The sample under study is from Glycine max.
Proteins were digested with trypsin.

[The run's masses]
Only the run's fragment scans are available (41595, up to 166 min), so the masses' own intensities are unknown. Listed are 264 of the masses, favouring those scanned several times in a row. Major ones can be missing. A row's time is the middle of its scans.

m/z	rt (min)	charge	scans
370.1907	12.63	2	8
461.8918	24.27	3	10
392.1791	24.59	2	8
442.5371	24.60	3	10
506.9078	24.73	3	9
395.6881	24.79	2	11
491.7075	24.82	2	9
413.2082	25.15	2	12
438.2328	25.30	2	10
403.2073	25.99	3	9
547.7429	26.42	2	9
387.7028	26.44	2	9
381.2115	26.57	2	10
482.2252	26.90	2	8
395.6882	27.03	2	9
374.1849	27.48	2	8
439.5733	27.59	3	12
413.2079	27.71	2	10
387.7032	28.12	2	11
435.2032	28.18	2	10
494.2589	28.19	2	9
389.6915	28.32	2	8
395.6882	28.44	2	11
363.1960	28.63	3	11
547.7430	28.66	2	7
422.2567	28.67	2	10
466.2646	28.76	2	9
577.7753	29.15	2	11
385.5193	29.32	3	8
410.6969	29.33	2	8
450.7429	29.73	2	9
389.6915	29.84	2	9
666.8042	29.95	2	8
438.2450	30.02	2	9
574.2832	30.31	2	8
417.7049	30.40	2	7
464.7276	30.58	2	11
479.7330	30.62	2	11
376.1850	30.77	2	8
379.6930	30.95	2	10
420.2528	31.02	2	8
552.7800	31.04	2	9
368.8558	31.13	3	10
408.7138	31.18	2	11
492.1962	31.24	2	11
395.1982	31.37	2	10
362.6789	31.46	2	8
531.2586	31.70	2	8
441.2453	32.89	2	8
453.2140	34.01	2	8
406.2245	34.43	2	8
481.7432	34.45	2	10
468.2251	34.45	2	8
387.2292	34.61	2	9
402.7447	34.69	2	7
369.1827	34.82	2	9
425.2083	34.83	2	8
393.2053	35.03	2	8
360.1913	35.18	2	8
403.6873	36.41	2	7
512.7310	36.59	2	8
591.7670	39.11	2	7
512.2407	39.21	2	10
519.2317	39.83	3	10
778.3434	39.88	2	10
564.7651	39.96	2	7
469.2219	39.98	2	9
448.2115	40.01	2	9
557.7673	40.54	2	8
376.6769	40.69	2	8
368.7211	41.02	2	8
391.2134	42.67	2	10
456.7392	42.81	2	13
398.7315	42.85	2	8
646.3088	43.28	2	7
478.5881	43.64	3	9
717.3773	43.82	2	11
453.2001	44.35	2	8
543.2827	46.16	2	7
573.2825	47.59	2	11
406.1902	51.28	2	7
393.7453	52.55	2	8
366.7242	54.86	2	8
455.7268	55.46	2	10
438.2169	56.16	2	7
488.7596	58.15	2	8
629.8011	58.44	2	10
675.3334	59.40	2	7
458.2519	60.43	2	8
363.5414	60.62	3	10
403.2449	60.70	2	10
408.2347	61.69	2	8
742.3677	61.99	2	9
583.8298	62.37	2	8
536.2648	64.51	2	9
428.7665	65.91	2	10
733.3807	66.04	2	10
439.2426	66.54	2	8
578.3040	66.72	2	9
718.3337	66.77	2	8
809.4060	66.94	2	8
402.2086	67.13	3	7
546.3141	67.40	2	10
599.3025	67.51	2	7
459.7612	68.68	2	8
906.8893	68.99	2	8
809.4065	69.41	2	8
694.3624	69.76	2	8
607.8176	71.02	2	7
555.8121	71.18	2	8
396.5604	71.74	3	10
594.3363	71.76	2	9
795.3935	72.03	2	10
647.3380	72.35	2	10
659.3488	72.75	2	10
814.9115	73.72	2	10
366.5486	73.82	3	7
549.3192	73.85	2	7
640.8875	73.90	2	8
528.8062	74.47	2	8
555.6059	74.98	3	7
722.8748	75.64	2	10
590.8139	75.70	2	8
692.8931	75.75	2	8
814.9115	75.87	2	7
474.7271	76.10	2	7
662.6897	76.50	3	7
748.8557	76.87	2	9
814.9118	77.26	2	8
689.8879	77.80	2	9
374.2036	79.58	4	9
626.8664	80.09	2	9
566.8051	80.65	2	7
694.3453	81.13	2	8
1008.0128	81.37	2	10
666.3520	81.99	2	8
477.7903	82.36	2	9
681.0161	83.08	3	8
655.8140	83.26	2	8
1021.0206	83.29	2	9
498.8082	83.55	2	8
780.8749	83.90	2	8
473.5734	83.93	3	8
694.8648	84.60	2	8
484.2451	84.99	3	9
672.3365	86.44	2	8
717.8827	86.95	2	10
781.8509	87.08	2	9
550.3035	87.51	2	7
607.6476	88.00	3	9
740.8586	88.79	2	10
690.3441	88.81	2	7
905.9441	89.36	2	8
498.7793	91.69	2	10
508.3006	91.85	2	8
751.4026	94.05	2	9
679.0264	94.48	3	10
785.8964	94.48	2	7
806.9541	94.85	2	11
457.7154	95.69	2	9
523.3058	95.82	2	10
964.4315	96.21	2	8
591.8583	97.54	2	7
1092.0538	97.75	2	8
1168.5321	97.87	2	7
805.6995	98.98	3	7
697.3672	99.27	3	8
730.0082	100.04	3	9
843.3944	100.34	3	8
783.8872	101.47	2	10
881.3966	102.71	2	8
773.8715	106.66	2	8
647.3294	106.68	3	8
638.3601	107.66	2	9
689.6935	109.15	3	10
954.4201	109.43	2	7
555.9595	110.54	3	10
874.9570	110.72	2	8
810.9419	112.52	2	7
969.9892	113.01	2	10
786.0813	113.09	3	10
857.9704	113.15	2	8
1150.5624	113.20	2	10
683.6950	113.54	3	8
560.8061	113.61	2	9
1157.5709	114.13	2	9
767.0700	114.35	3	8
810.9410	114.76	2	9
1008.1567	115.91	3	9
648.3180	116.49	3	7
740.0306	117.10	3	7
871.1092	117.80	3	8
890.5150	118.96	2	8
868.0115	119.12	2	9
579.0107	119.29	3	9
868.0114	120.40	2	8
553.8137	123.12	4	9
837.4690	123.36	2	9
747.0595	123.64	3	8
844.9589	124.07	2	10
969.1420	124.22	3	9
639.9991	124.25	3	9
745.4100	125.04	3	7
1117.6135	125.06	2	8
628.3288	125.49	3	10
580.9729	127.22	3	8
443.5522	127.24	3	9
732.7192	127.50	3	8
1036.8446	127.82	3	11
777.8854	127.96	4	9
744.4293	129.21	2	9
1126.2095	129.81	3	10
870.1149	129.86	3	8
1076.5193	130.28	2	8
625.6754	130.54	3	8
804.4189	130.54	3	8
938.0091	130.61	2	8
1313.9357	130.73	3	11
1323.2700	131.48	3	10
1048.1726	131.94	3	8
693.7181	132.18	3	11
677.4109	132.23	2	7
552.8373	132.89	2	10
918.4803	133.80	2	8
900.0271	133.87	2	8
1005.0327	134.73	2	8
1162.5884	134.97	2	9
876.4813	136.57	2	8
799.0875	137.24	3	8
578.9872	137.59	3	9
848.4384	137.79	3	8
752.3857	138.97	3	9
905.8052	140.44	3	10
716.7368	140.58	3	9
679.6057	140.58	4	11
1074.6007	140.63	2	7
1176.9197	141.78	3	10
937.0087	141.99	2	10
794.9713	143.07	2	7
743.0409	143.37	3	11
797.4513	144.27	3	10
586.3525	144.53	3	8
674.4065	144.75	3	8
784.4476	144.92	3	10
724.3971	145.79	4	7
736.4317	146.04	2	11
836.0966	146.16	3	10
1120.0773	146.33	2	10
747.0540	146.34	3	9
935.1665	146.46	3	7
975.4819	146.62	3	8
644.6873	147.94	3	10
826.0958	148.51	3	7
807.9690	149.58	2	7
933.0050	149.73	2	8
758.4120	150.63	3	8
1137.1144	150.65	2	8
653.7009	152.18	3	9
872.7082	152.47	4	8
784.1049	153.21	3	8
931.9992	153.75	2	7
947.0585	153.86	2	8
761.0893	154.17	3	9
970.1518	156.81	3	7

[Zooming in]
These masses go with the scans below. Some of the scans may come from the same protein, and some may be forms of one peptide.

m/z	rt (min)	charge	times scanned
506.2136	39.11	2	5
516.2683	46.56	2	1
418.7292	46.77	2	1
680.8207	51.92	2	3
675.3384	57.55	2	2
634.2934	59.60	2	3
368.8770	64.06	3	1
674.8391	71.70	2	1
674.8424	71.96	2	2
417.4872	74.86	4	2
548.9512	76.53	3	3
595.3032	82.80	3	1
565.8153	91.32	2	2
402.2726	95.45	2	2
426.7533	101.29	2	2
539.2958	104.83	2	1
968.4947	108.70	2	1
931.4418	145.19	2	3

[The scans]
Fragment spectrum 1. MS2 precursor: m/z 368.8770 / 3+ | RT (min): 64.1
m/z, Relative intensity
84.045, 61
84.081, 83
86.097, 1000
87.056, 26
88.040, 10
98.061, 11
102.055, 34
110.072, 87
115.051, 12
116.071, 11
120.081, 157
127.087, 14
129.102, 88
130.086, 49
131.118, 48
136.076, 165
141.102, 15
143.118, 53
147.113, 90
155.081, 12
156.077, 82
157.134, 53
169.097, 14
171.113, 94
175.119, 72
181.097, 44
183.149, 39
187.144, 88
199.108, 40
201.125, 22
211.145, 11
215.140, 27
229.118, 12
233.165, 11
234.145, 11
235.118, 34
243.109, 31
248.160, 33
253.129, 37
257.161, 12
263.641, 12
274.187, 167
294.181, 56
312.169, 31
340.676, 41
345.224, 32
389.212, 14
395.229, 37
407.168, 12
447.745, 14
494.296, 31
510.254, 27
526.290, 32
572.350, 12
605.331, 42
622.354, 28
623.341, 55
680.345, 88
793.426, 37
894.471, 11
Proposed peptide: LPTLGPHDVR, probability 99%
From: Enoyl reductase (ER) domain-containing protein (LOC100791559, A0A0R0IEK0)
Ions assigned: immonium L/I at 86.097, immonium D at 88.040, immonium H at 110.072, internal GP-CO at 127.087, internal LG-CO at 143.118, internal GP at 155.081, internal LG at 171.113, y(1) at 175.119, internal PT-H2O at 181.097, a(2) at 183.149, internal TL-CO at 187.144, internal PT at 199.108, b(2) at 211.145, internal TL at 215.140, internal PH at 235.118, y(2)-NH3 at 257.161, y(4)(2+) at 263.641, y(2) at 274.187, b(3)-H2O at 294.181, y(5)(2+) at 312.169, y(6)(2+) at 340.676, y(3) at 389.212, internal GPHD at 407.168, y(8)(2+) at 447.745, y(6) at 680.345, y(7) at 793.426, y(8) at 894.471

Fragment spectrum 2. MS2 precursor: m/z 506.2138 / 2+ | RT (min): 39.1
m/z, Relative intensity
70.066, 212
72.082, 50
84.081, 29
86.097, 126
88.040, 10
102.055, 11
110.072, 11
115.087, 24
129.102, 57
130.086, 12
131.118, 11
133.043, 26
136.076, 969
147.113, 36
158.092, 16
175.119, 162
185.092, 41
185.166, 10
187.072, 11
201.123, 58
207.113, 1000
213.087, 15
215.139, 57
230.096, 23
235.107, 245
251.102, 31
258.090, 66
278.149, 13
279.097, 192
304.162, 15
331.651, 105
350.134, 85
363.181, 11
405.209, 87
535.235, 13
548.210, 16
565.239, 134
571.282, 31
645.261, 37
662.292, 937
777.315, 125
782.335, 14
Proposed peptide: AYDPC[+57.0215]TER, probability 99%
From: Carboxypeptidase (LOC100796815, I1MNL7)
Ions assigned: immonium P at 70.066, immonium D at 88.040, immonium E at 102.055, immonium C(cam) at 133.043, immonium Y at 136.076, y(1)-NH3 at 158.092, y(1) at 175.119, internal DP-CO at 185.092, a(2) at 207.113, internal DP at 213.087, internal PC[+57.0215]-CO at 230.096, b(2) at 235.107, internal YD-CO at 251.102, internal PC[+57.0215] at 258.090, internal YD at 279.097, y(2) at 304.162, y(5)(2+) at 331.651, b(3) at 350.134, y(3) at 405.209, y(4)-NH3 at 548.210, y(4) at 565.239, y(5)-NH3 at 645.261, y(5) at 662.292, y(6) at 777.315

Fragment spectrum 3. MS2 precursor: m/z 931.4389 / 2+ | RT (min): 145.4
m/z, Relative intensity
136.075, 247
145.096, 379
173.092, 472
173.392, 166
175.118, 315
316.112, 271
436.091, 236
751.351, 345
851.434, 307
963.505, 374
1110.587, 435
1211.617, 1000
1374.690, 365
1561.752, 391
Proposed peptide: TAEDAYTFLVNWFER, probability 99%
From: Carboxypeptidase (LOC100796815, I1MNL7)
Ions assigned: immonium Y at 136.075, a(2) at 145.096, b(2) at 173.092, y(1) at 175.118, internal AED at 316.112, y(5) at 751.351, y(7) at 963.505, y(9) at 1211.617, y(10) at 1374.690

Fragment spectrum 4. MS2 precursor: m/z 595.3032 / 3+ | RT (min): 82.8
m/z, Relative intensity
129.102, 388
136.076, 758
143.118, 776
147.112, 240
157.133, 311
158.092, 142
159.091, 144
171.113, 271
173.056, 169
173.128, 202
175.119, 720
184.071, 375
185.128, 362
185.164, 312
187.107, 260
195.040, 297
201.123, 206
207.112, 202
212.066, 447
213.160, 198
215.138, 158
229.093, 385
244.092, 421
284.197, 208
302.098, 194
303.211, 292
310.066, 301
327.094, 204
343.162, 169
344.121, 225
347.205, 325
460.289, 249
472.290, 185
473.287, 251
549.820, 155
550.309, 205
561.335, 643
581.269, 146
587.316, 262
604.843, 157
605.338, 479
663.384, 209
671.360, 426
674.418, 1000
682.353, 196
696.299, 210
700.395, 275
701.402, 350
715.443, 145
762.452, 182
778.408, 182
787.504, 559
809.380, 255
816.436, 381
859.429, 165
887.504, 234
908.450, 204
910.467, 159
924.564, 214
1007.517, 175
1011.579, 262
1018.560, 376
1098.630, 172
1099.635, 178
Proposed peptide: NNDVDQSSHLLTIATR, probability 99%
From: Ubiquitin carboxyl-terminal hydrolase (LOC100787481, A0A0R0IPI1)
Ions assigned: y(1)-NH3 at 158.092, y(1) at 175.119, b(2)-NH3 at 212.066, b(2) at 229.093, b(3)-NH3 at 327.094, internal VDQ at 343.162, b(3) at 344.121, y(3) at 347.205, y(4) at 460.289, y(10)(2+) at 549.820, y(5) at 561.335, y(11)-H2O(2+) at 604.843, y(11)-NH3(2+) at 605.338, y(12)(2+) at 671.360, y(6) at 674.418, y(14)(2+) at 778.408, y(7) at 787.504, y(8) at 924.564, y(10) at 1098.630, y(10)+i at 1099.635
Likely co-fragmented peptide: DGESVLDLSPR, 2+, precursor 594.30. Ions: b(2) at 173.056, b(3) at 302.098, y(4) at 472.290, y(5) at 587.316, y(6) at 700.395

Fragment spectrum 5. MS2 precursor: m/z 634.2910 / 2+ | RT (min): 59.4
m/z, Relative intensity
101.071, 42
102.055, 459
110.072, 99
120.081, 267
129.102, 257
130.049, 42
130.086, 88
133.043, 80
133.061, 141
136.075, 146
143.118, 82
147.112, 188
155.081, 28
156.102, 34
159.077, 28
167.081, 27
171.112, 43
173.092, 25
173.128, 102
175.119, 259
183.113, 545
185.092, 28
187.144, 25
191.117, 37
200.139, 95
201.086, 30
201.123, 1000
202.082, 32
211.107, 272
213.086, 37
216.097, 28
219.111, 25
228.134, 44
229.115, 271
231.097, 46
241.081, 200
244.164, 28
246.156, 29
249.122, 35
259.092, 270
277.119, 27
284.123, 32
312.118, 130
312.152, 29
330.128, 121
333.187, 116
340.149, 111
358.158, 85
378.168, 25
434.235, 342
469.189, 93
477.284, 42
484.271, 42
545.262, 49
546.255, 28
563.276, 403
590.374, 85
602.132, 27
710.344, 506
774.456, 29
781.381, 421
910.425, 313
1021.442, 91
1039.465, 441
Proposed peptide: EVEEAFETSAR, probability 99%
From: Enoyl reductase (ER) domain-containing protein (LOC100791559, A0A0R0IEK0)
Ions assigned: a(1) at 102.055, immonium F at 120.081, internal SA at 159.077, internal EA-CO at 173.092, y(1) at 175.119, internal AF-CO at 191.117, internal EA at 201.086, a(2) at 201.123, b(2)-H2O at 211.107, internal ET-H2O at 213.086, internal AF at 219.111, b(2) at 229.115, internal ET at 231.097, internal EE-H2O at 241.081, y(2) at 246.156, internal FE-CO at 249.122, internal EE at 259.092, internal FE at 277.119, internal EEA-H2O at 312.118, internal EEA at 330.128, y(3) at 333.187, b(3)-H2O at 340.149, b(3) at 358.158, y(4) at 434.235, b(4)-H2O at 469.189, y(5)-H2O at 545.262, y(5)-NH3 at 546.255, y(5) at 563.276, y(6) at 710.344, y(7) at 781.381, y(8) at 910.425, y(9)-H2O at 1021.442, y(9) at 1039.465

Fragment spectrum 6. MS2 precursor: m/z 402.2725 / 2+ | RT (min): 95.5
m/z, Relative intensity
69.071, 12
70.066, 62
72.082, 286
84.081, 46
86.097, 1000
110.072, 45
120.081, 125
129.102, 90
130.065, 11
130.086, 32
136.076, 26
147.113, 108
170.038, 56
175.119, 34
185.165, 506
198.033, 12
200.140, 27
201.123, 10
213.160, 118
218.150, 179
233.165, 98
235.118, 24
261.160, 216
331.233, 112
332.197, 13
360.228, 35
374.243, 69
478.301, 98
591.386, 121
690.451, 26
Proposed peptide: LVIFLAK, probability 35%; or LVLFLAK, probability 30%; or IVLFIAK, probability 30%
From: Uncharacterized protein (LOC100800554, I1MQZ2)
Ions assigned for the leading candidate: immonium V at 72.082, immonium K-NH3 at 84.081, immonium L/I at 86.097, immonium F at 120.081, y(1)-H2O at 129.102, y(1)-NH3 at 130.086, y(1) at 147.113, a(2) at 185.165, y(2)-H2O at 200.140, y(2)-NH3 at 201.123, b(2) at 213.160, y(2) at 218.150, internal IF-CO at 233.165, internal IF at 261.160, y(3) at 331.233, internal FLA at 332.197, internal VIF at 360.228, internal IFL at 374.243, y(4) at 478.301, y(5) at 591.386, y(6) at 690.451

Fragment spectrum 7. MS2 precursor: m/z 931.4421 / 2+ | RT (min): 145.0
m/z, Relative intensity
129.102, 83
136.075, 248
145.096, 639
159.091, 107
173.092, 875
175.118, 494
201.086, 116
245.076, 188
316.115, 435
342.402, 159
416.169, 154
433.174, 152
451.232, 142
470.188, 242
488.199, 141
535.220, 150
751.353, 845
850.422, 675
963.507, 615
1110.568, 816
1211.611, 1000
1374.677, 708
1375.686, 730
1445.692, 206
Same precursor as scan 3 and at about the same time. Recurring here: scan 3's b(2), y(1), y(5), y(7), y(9) and y(10).
Proposed peptide: TAEDAYTFLVNWFER, probability 99%
From: Carboxypeptidase (LOC100796815, I1MNL7)
Ions assigned: immonium Y at 136.075, a(2) at 145.096, immonium W at 159.091, b(2) at 173.092, y(1) at 175.118, internal AE at 201.086, internal ED at 245.076, internal AED at 316.115, y(3) at 451.232, b(5)-H2O at 470.188, b(5) at 488.199, y(5) at 751.353, y(6) at 850.422, y(7) at 963.507, y(8) at 1110.568, y(9) at 1211.611, y(10) at 1374.677, y(10)+i at 1375.686

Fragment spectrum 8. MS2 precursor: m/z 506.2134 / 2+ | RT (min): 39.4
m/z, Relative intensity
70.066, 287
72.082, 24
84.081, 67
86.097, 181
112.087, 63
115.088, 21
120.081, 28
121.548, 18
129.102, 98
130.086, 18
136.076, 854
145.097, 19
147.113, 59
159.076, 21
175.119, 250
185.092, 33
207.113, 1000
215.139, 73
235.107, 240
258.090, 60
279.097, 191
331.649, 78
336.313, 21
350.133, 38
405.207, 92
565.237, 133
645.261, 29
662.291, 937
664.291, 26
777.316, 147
Same precursor as scan 2 and at about the same time. The peaks in common include that scan's b(2), b(3), y(1), y(3), y(4), y(5), y(5)(2+) and y(6).
Proposed peptide: AYDPC[+57.0215]TER, probability 99%
From: Carboxypeptidase (LOC100796815, I1MNL7)
Ions assigned: immonium P at 70.066, immonium R-NH3 at 112.087, immonium Y at 136.076, y(1) at 175.119, a(2) at 207.113, b(2) at 235.107, internal PC[+57.0215] at 258.090, internal YD at 279.097, y(5)(2+) at 331.649, b(3) at 350.133, y(3) at 405.207, y(4) at 565.237, y(5)-NH3 at 645.261, y(5) at 662.291, y(6) at 777.316

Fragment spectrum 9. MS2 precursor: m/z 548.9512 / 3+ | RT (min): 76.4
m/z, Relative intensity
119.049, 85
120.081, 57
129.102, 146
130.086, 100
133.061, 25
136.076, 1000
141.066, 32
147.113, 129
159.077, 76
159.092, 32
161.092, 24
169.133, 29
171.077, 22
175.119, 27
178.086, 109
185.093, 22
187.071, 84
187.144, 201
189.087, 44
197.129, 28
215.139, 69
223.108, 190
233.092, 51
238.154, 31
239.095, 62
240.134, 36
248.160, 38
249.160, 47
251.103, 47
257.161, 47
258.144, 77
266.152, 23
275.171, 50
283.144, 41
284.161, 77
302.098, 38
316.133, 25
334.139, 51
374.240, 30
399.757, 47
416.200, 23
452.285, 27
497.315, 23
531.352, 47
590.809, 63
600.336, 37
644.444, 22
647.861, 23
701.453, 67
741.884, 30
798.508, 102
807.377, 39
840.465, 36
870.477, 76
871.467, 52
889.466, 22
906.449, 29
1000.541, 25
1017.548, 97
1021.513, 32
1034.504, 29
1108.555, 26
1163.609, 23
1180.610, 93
Proposed peptide: YSTLYFNRPEVQK, probability 99%
From: Carboxypeptidase (LOC100796815, I1MNL7)
Ions assigned: immonium F at 120.081, y(1)-H2O at 129.102, y(1)-NH3 at 130.086, immonium Y at 136.076, y(1) at 147.113, internal ST-CO at 161.092, internal ST-H2O at 171.077, internal TL-CO at 187.144, internal ST at 189.087, internal TL-H2O at 197.129, internal TL at 215.139, a(2) at 223.108, b(2)-H2O at 233.092, b(2) at 251.103, y(2)-H2O at 257.161, y(2)-NH3 at 258.144, y(2) at 275.171, b(3)-H2O at 334.139, y(3) at 374.240, y(9)(2+) at 590.809, y(5) at 600.336, y(7) at 870.477, y(8) at 1017.548, y(9) at 1180.610

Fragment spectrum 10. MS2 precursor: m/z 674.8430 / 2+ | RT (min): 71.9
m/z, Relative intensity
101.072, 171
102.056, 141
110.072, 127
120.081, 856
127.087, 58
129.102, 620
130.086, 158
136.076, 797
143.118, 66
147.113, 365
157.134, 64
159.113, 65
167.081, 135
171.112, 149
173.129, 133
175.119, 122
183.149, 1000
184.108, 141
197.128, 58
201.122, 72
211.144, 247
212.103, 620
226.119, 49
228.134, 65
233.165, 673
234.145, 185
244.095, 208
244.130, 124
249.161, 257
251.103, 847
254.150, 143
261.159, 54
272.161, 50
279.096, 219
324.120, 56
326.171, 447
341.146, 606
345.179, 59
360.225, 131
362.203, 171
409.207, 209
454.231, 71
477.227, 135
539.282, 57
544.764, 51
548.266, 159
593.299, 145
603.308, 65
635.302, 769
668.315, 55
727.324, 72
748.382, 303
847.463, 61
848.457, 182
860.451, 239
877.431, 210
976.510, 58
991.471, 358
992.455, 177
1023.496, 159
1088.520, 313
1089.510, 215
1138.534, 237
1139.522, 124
Proposed peptide: LFPNEISADQSK, probability 99%
From: Phytoene dehydrogenase (LOC100127420, I1LN47)
Ions assigned: immonium Q at 101.072, immonium E at 102.056, immonium F at 120.081, y(1)-H2O at 129.102, y(1)-NH3 at 130.086, y(1) at 147.113, a(2) at 233.165, y(2) at 234.145, internal ISA-H2O at 254.150, b(2) at 261.159, internal ISA at 272.161, internal PNE at 341.146, y(3)-NH3 at 345.179, y(3) at 362.203, internal PNEI at 454.231, y(4) at 477.227, y(10)(2+) at 544.764, y(5) at 548.266, y(6) at 635.302, y(7) at 748.382, y(8) at 877.431, y(9) at 991.471, y(10) at 1088.520

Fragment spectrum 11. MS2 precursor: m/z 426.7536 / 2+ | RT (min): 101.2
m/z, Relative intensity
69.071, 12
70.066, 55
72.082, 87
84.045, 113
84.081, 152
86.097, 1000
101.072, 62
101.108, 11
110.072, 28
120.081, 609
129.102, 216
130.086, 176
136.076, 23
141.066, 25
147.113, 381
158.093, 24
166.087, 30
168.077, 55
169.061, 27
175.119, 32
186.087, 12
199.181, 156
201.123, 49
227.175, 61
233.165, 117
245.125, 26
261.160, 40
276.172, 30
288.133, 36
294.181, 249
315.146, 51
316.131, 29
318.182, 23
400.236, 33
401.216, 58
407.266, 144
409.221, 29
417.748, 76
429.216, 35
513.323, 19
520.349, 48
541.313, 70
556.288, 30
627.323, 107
Proposed peptide: QGFILFK, probability 99%
From: Carboxypeptidase (LOC100796815, I1MNL7)
Ions assigned: immonium Q-NH3 at 84.045, immonium K-NH3 at 84.081, immonium L/I at 86.097, a(1) at 101.072, immonium K at 101.108, immonium F at 120.081, y(1)-H2O at 129.102, y(1)-NH3 at 130.086, y(1) at 147.113, a(2) at 158.093, b(2)-H2O at 168.077, b(2)-NH3 at 169.061, b(2) at 186.087, internal IL-CO at 199.181, internal IL at 227.175, internal FI-CO at 233.165, internal FI at 261.160, y(2)-H2O at 276.172, y(2) at 294.181, b(3)-H2O at 315.146, b(3)-NH3 at 316.131, internal GFI at 318.182, y(3) at 407.266, p-H2O(2+) at 417.748, b(4)-NH3 at 429.216, y(4) at 520.349, b(5)-H2O at 541.313

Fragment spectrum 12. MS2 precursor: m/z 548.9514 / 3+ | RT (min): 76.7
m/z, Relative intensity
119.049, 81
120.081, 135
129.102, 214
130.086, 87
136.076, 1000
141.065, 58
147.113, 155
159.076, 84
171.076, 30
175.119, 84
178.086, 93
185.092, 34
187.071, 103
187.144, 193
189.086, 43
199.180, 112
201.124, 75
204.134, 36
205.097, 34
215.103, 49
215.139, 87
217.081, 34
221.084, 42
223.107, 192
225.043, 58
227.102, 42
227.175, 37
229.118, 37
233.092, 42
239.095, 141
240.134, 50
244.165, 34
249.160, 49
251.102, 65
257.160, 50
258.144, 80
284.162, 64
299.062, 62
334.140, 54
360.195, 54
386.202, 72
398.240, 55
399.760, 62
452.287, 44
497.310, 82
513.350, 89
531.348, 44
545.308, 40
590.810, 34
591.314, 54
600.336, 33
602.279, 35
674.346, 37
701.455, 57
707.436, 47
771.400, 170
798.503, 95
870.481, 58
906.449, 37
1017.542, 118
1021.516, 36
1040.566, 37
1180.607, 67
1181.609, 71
The same precursor as scan 9 and at about the same time. Shared peaks include scan 9's b(2), y(1), y(5), y(7), y(8), y(9) and y(9)(2+).
Proposed peptide: YSTLYFNRPEVQK, probability 99%
From: Carboxypeptidase (LOC100796815, I1MNL7)
Ions assigned: immonium F at 120.081, y(1)-H2O at 129.102, y(1)-NH3 at 130.086, immonium Y at 136.076, y(1) at 147.113, a(2) at 223.107, b(2)-H2O at 233.092, b(2) at 251.102, y(2)-H2O at 257.160, y(2)-NH3 at 258.144, b(3)-H2O at 334.140, y(9)(2+) at 590.810, y(5) at 600.336, y(7) at 870.481, y(8) at 1017.542, y(9) at 1180.607, y(9)+i at 1181.609

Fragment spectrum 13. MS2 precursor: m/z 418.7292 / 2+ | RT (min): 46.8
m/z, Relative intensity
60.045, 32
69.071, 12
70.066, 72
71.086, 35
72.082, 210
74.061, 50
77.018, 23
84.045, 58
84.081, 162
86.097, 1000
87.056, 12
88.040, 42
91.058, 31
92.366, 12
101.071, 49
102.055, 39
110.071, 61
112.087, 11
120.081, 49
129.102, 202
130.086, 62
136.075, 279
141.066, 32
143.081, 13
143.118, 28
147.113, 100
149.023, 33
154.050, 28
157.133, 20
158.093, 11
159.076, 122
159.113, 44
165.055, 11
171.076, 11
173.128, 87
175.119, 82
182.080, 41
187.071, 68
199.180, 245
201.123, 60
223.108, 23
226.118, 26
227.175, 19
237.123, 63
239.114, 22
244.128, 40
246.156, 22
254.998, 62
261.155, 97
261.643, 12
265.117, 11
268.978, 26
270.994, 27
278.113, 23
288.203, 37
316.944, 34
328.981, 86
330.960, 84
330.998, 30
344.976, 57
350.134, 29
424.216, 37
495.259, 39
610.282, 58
Proposed peptide: LIDAYNK, probability 95%
From: protein-disulfide reductase (LOC100809224, I1KXE7)
Ions assigned: immonium K-NH3 at 84.081, immonium L/I at 86.097, immonium N at 87.056, immonium D at 88.040, y(1)-H2O at 129.102, y(1)-NH3 at 130.086, immonium Y at 136.075, y(1) at 147.113, internal DA-CO at 159.076, internal DA at 187.071, a(2) at 199.180, b(2) at 227.175, y(2)-NH3 at 244.128, y(2) at 261.155, internal YN at 278.113, internal DAY at 350.134, y(3) at 424.216, y(4) at 495.259, y(5) at 610.282

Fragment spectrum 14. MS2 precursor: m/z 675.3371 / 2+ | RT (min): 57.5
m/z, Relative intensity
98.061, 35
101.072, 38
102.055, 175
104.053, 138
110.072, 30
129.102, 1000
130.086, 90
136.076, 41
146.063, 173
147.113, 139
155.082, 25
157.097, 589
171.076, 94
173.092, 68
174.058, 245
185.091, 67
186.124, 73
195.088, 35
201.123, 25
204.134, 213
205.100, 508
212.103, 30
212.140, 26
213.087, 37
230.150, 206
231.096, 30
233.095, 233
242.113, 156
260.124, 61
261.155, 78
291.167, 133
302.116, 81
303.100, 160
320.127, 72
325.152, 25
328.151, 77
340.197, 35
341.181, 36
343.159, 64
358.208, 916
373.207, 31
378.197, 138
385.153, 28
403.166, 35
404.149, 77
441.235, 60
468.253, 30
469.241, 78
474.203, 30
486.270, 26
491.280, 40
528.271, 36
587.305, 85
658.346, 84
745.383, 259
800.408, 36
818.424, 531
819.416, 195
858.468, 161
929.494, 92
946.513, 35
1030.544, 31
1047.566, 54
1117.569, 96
Proposed peptide: TMSTALSATQPGGK, probability 99%
From: Enoyl reductase (ER) domain-containing protein (LOC100791559, A0A0R0IEK0)
Ions assigned: immonium Q at 101.072, immonium M at 104.053, y(1)-H2O at 129.102, y(1)-NH3 at 130.086, y(1) at 147.113, internal PG at 155.082, internal TA at 173.092, y(2)-H2O at 186.124, internal LS at 201.123, y(2) at 204.134, a(2) at 205.100, internal PGG at 212.103, b(2) at 233.095, internal STA-H2O at 242.113, internal STA at 260.124, y(3) at 261.155, b(3)-H2O at 302.116, b(3) at 320.127, y(4)-H2O at 340.197, y(4)-NH3 at 341.181, y(4) at 358.208, internal STAL at 373.207, b(4)-H2O at 403.166, y(5)-NH3 at 469.241, b(5)-H2O at 474.203, y(5) at 486.270, y(6) at 587.305, y(7) at 658.346, y(8) at 745.383, y(9) at 858.468, y(10) at 929.494, y(11) at 1030.544, y(12) at 1117.569

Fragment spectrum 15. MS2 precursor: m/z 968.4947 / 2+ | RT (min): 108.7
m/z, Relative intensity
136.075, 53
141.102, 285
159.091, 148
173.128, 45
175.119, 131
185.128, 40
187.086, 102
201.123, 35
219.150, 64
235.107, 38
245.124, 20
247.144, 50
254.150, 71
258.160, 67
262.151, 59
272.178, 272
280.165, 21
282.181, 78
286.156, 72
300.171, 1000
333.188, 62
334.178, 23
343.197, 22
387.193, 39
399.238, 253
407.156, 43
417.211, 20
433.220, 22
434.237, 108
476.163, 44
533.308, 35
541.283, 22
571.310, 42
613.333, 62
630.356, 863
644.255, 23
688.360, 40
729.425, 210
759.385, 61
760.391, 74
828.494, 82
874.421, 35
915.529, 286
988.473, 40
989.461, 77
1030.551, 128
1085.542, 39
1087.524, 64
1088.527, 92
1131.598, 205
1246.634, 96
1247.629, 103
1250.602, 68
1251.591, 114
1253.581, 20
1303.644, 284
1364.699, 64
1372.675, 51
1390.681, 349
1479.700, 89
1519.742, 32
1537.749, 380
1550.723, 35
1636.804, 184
Proposed peptide: IWVFSGDTDSVVPVTASR, probability 99%
From: Carboxypeptidase (LOC100796815, I1MNL7)
Ions assigned: immonium W at 159.091, internal VT-CO at 173.128, y(1) at 175.119, internal VT at 201.123, internal VF-CO at 219.150, internal FS at 235.107, y(2)-NH3 at 245.124, internal VF at 247.144, internal WV-CO at 258.160, y(2) at 262.151, a(2) at 272.178, internal WV at 286.156, b(2) at 300.171, y(3) at 333.188, internal VFS at 334.178, b(3) at 399.238, internal FSGD at 407.156, y(4)-NH3 at 417.211, internal WVF at 433.220, y(4) at 434.237, y(5) at 533.308, y(6)-NH3 at 613.333, y(6) at 630.356, y(7) at 729.425, y(8) at 828.494, y(9) at 915.529, y(10) at 1030.551, y(11) at 1131.598, y(12) at 1246.634, y(12)+i at 1247.629, y(13) at 1303.644, y(14)-H2O at 1372.675, y(14) at 1390.681, y(15)-H2O at 1519.742, y(15) at 1537.749, y(16) at 1636.804

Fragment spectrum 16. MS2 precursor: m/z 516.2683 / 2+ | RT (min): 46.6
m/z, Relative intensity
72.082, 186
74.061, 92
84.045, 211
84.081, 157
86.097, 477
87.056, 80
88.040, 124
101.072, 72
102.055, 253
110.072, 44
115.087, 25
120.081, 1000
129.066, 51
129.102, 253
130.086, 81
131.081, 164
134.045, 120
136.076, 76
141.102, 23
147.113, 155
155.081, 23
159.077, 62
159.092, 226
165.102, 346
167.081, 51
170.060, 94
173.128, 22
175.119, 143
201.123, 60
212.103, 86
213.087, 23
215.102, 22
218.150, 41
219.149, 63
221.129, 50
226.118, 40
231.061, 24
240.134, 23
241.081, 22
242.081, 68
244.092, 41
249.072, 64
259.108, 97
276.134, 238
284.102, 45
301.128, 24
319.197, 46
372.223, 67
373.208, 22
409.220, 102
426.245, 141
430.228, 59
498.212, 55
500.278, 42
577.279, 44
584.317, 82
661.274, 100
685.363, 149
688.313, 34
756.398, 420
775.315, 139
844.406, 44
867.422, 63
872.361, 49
Proposed peptide: FQATSAPGPR, probability 99%
From: Rho termination factor-like N-terminal domain-containing protein (LOC100305743, I1LYK5)
Ions assigned: immonium T at 74.061, immonium Q-NH3 at 84.045, immonium Q at 101.072, immonium F at 120.081, y(1) at 175.119, internal APG at 226.118, b(2)-NH3 at 259.108, b(2) at 276.134, y(4)-NH3 at 409.220, y(4) at 426.245, y(6) at 584.317, y(7) at 685.363, y(8) at 756.398

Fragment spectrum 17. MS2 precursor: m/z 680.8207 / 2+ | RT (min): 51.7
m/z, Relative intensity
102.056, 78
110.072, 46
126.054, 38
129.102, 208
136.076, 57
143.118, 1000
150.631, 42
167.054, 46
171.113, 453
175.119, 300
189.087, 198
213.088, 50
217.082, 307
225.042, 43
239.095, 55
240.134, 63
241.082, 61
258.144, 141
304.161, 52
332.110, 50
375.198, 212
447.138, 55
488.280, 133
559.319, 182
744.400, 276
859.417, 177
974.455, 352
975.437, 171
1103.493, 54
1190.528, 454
Proposed peptide: AVSEDDGQALAER, probability 99%
From: Ras-related protein Rab11C (LOC100799021, I1LJX8)
Ions assigned: immonium E at 102.056, a(2) at 143.118, b(2) at 171.113, y(1) at 175.119, internal SE-CO at 189.087, internal SE at 217.082, b(3)-H2O at 240.134, b(3) at 258.144, y(2) at 304.161, internal SED at 332.110, y(3) at 375.198, internal SEDD at 447.138, y(4) at 488.280, y(5) at 559.319, y(7) at 744.400, y(8) at 859.417, y(9) at 974.455, y(10) at 1103.493, y(11) at 1190.528

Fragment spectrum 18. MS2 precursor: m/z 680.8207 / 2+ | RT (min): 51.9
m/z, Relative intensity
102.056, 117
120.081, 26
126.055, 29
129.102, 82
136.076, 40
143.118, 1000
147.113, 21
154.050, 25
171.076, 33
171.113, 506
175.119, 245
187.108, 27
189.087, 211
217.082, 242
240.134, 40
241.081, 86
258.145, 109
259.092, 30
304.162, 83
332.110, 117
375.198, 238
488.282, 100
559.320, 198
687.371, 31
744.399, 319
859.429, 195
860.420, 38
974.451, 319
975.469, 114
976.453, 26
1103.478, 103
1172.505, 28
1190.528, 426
The same precursor as scan 17 and at about the same time. Recurring here: scan 17's y(2), y(3), y(4), y(5), y(7), y(8), y(9) and y(11).
Proposed peptide: AVSEDDGQALAER, probability 99%
From: Ras-related protein Rab11C (LOC100799021, I1LJX8)
Ions assigned: immonium E at 102.056, a(2) at 143.118, b(2) at 171.113, y(1) at 175.119, internal VS at 187.108, internal SE-CO at 189.087, internal SE at 217.082, b(3)-H2O at 240.134, b(3) at 258.145, y(2) at 304.162, internal SED at 332.110, y(3) at 375.198, y(4) at 488.282, y(5) at 559.320, y(6) at 687.371, y(7) at 744.399, y(8) at 859.429, y(9) at 974.451, y(11) at 1190.528

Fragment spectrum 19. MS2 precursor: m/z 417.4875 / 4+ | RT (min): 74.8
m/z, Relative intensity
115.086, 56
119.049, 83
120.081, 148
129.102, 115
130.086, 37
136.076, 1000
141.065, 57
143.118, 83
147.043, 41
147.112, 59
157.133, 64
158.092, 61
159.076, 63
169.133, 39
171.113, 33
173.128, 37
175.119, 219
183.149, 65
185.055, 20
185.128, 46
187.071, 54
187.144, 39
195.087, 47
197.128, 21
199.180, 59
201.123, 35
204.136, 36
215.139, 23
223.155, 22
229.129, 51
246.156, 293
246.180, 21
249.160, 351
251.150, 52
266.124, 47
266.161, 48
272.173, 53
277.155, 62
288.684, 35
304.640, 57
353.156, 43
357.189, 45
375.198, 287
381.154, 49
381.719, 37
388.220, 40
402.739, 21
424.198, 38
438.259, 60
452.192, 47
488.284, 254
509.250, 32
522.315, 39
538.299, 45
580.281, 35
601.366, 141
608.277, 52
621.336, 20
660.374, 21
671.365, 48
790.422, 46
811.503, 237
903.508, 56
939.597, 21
Proposed peptide: YLADAGHKPILLEAR, probability 99%
From: Phytoene dehydrogenase (LOC100127420, I1LN47)
Ions assigned: immonium Y at 136.076, internal LA-CO at 157.133, y(1)-NH3 at 158.092, internal AD-CO at 159.076, y(1) at 175.119, internal LA at 185.128, internal AD at 187.071, internal GH at 195.087, y(2)-NH3 at 229.129, y(2) at 246.156, a(2) at 249.160, internal AGH at 266.124, internal HK at 266.161, b(2) at 277.155, y(3)-H2O at 357.189, y(3) at 375.198, internal DAGH at 381.154, y(4) at 488.284, y(5) at 601.366, y(12)(2+) at 660.374, y(7) at 811.503, y(8) at 939.597

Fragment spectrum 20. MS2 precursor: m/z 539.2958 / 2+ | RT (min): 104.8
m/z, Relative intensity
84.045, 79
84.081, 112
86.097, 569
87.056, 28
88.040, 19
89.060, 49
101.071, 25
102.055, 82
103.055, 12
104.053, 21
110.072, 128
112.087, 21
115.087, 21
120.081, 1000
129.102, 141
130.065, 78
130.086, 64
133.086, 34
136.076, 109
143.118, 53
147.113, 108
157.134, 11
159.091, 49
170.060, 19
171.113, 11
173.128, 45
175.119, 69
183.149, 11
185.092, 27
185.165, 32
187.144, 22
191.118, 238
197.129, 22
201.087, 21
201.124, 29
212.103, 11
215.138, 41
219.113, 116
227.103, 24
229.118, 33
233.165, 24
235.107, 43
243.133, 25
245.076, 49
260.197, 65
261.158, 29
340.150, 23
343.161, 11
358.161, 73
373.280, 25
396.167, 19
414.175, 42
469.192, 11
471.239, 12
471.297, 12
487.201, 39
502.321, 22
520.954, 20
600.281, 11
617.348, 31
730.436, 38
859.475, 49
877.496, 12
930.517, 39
Proposed peptide: FAELDEILK, probability 99%
From: protein-disulfide reductase (LOC100809224, I1KXE7)
Ions assigned: immonium E-H2O at 84.045, immonium K-NH3 at 84.081, immonium L/I at 86.097, immonium D at 88.040, immonium E at 102.055, immonium F at 120.081, y(1)-H2O at 129.102, y(1)-NH3 at 130.086, y(1) at 147.113, a(2) at 191.118, internal AE at 201.087, internal LD-CO at 201.124, internal EL-CO at 215.138, b(2) at 219.113, internal LD at 229.118, internal EL at 243.133, internal DE at 245.076, y(2) at 260.197, internal ELD-H2O at 340.150, internal ELD at 358.161, y(3) at 373.280, internal ELDE at 487.201, y(4) at 502.321, y(5) at 617.348, y(6) at 730.436, y(7) at 859.475, y(8) at 930.517

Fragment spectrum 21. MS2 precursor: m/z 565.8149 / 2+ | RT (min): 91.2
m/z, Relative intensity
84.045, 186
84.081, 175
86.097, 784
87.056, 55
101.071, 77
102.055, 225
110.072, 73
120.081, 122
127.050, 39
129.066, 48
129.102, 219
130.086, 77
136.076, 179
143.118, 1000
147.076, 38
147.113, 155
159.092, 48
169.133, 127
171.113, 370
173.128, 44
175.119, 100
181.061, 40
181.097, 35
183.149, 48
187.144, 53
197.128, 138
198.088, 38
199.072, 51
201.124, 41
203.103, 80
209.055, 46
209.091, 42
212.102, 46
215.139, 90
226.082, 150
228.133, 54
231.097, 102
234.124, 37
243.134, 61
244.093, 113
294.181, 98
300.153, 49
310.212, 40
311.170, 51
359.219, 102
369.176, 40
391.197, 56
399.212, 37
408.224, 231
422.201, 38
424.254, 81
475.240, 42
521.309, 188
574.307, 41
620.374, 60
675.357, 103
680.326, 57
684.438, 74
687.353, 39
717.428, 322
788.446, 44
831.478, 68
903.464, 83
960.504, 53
Proposed peptide: GIENPVINFK, probability 99%
From: Carboxypeptidase (LOC100796815, I1MNL7)
Ions assigned: immonium E-H2O at 84.045, immonium K-NH3 at 84.081, immonium L/I at 86.097, immonium N at 87.056, immonium E at 102.055, immonium F at 120.081, y(1)-H2O at 129.102, y(1)-NH3 at 130.086, a(2) at 143.118, y(1) at 147.113, internal PV-CO at 169.133, b(2) at 171.113, internal PV at 197.128, internal NP at 212.102, internal IE-CO at 215.139, internal EN-H2O at 226.082, internal IN at 228.133, internal IE at 243.134, internal EN at 244.093, y(2) at 294.181, b(3) at 300.153, internal PVI at 310.212, internal NPV at 311.170, y(6)(2+) at 359.219, y(3)-NH3 at 391.197, y(3) at 408.224, internal NPVI at 424.254, y(4) at 521.309, y(5) at 620.374, y(6) at 717.428, y(7) at 831.478, y(8) at 960.504

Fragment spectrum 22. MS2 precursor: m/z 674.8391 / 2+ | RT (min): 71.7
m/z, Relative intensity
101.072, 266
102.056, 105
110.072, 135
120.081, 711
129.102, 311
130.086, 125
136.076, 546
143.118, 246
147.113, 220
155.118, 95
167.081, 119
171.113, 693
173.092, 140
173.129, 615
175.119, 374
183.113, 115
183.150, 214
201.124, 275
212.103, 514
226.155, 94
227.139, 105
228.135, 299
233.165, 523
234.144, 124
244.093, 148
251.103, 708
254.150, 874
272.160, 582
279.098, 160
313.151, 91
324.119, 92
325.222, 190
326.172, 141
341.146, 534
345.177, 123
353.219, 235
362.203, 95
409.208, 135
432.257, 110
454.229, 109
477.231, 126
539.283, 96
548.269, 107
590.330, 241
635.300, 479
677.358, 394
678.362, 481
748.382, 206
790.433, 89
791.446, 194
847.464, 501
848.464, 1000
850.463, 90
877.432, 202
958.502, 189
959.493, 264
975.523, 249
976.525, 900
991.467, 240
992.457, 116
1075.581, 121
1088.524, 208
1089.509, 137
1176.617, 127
Same precursor as scan 10 and at about the same time. The peaks in common include scan 10's y(3), y(4), y(5), y(6), y(7), y(8), y(9) and y(10).
Proposed peptide: LFPNEISADQSK, probability 99%
From: Phytoene dehydrogenase (LOC100127420, I1LN47)
Ions assigned: immonium Q at 101.072, immonium E at 102.056, immonium F at 120.081, y(1)-H2O at 129.102, y(1)-NH3 at 130.086, y(1) at 147.113, a(2) at 233.165, y(2) at 234.144, y(3)-NH3 at 345.177, y(3) at 362.203, y(4) at 477.231, y(5) at 548.269, y(6) at 635.300, y(7) at 748.382, y(8) at 877.432, y(9) at 991.467, y(10) at 1088.524
Likely co-fragmented peptide: VATVQGLSGTGSLR, 2+, precursor 673.38. Ions: b(2) at 171.113, y(1) at 175.119, b(3) at 272.160, y(4) at 432.257, y(6) at 590.330, y(7) at 677.358, y(9) at 847.464, y(10) at 975.523

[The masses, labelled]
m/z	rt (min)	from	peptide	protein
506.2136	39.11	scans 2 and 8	AYDPC[+57.0215]TER	Carboxypeptidase (I1MNL7)
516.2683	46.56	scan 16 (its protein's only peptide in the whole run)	FQATSAPGPR	Rho termination factor-like N-terminal domain-containing protein (I1LYK5) (rests on one peptide)
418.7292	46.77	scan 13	LIDAYNK	protein-disulfide reductase (I1KXE7)
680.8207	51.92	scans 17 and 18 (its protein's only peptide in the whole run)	AVSEDDGQALAER	Ras-related protein Rab11C (I1LJX8) (rests on one peptide)
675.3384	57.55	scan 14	TMSTALSATQPGGK	Enoyl reductase (ER) domain-containing protein (A0A0R0IEK0)
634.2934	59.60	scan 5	EVEEAFETSAR	Enoyl reductase (ER) domain-containing protein (A0A0R0IEK0)
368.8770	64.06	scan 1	LPTLGPHDVR	Enoyl reductase (ER) domain-containing protein (A0A0R0IEK0)
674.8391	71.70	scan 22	LFPNEISADQSK	Phytoene dehydrogenase (I1LN47)
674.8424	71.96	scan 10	LFPNEISADQSK	Phytoene dehydrogenase (I1LN47)
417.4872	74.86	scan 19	YLADAGHKPILLEAR	Phytoene dehydrogenase (I1LN47)
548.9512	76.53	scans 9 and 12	YSTLYFNRPEVQK	Carboxypeptidase (I1MNL7)
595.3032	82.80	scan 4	NNDVDQSSHLLTIATR	Ubiquitin carboxyl-terminal hydrolase (A0A0R0IPI1)
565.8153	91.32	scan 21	GIENPVINFK	Carboxypeptidase (I1MNL7)
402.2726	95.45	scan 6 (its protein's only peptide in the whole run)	LVIFLAK (I or L uncertain)	Uncharacterized protein (I1MQZ2) (rests on one peptide)
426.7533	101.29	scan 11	QGFILFK	Carboxypeptidase (I1MNL7)
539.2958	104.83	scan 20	FAELDEILK	protein-disulfide reductase (I1KXE7)
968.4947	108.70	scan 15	IWVFSGDTDSVVPVTASR	Carboxypeptidase (I1MNL7)
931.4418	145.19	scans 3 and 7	TAEDAYTFLVNWFER	Carboxypeptidase (I1MNL7)

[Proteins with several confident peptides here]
- Scans 1, 5 and 14: 3 peptides of Enoyl reductase (ER) domain-containing protein (LOC100791559, A0A0R0IEK0). These scans cover residues 36-45, 267-280 and 343-353 of its 461 residues.
- Scans 2, 3, 7, 8, 9, 11, 12, 15 and 21: 6 peptides of Carboxypeptidase (LOC100796815, I1MNL7). These scans cover residues 152-166, 200-209, 305-325, 370-387 and 439-445 of its 493 residues.
- Scans 10, 19 and 22: 2 peptides of Phytoene dehydrogenase (LOC100127420, I1LN47). These scans cover residues 116-130 and 473-484 of its 570 residues.
- Scans 13 and 20: 2 peptides of protein-disulfide reductase (LOC100809224, I1KXE7). These scans cover residues 315-323 and 380-386 of its 570 residues.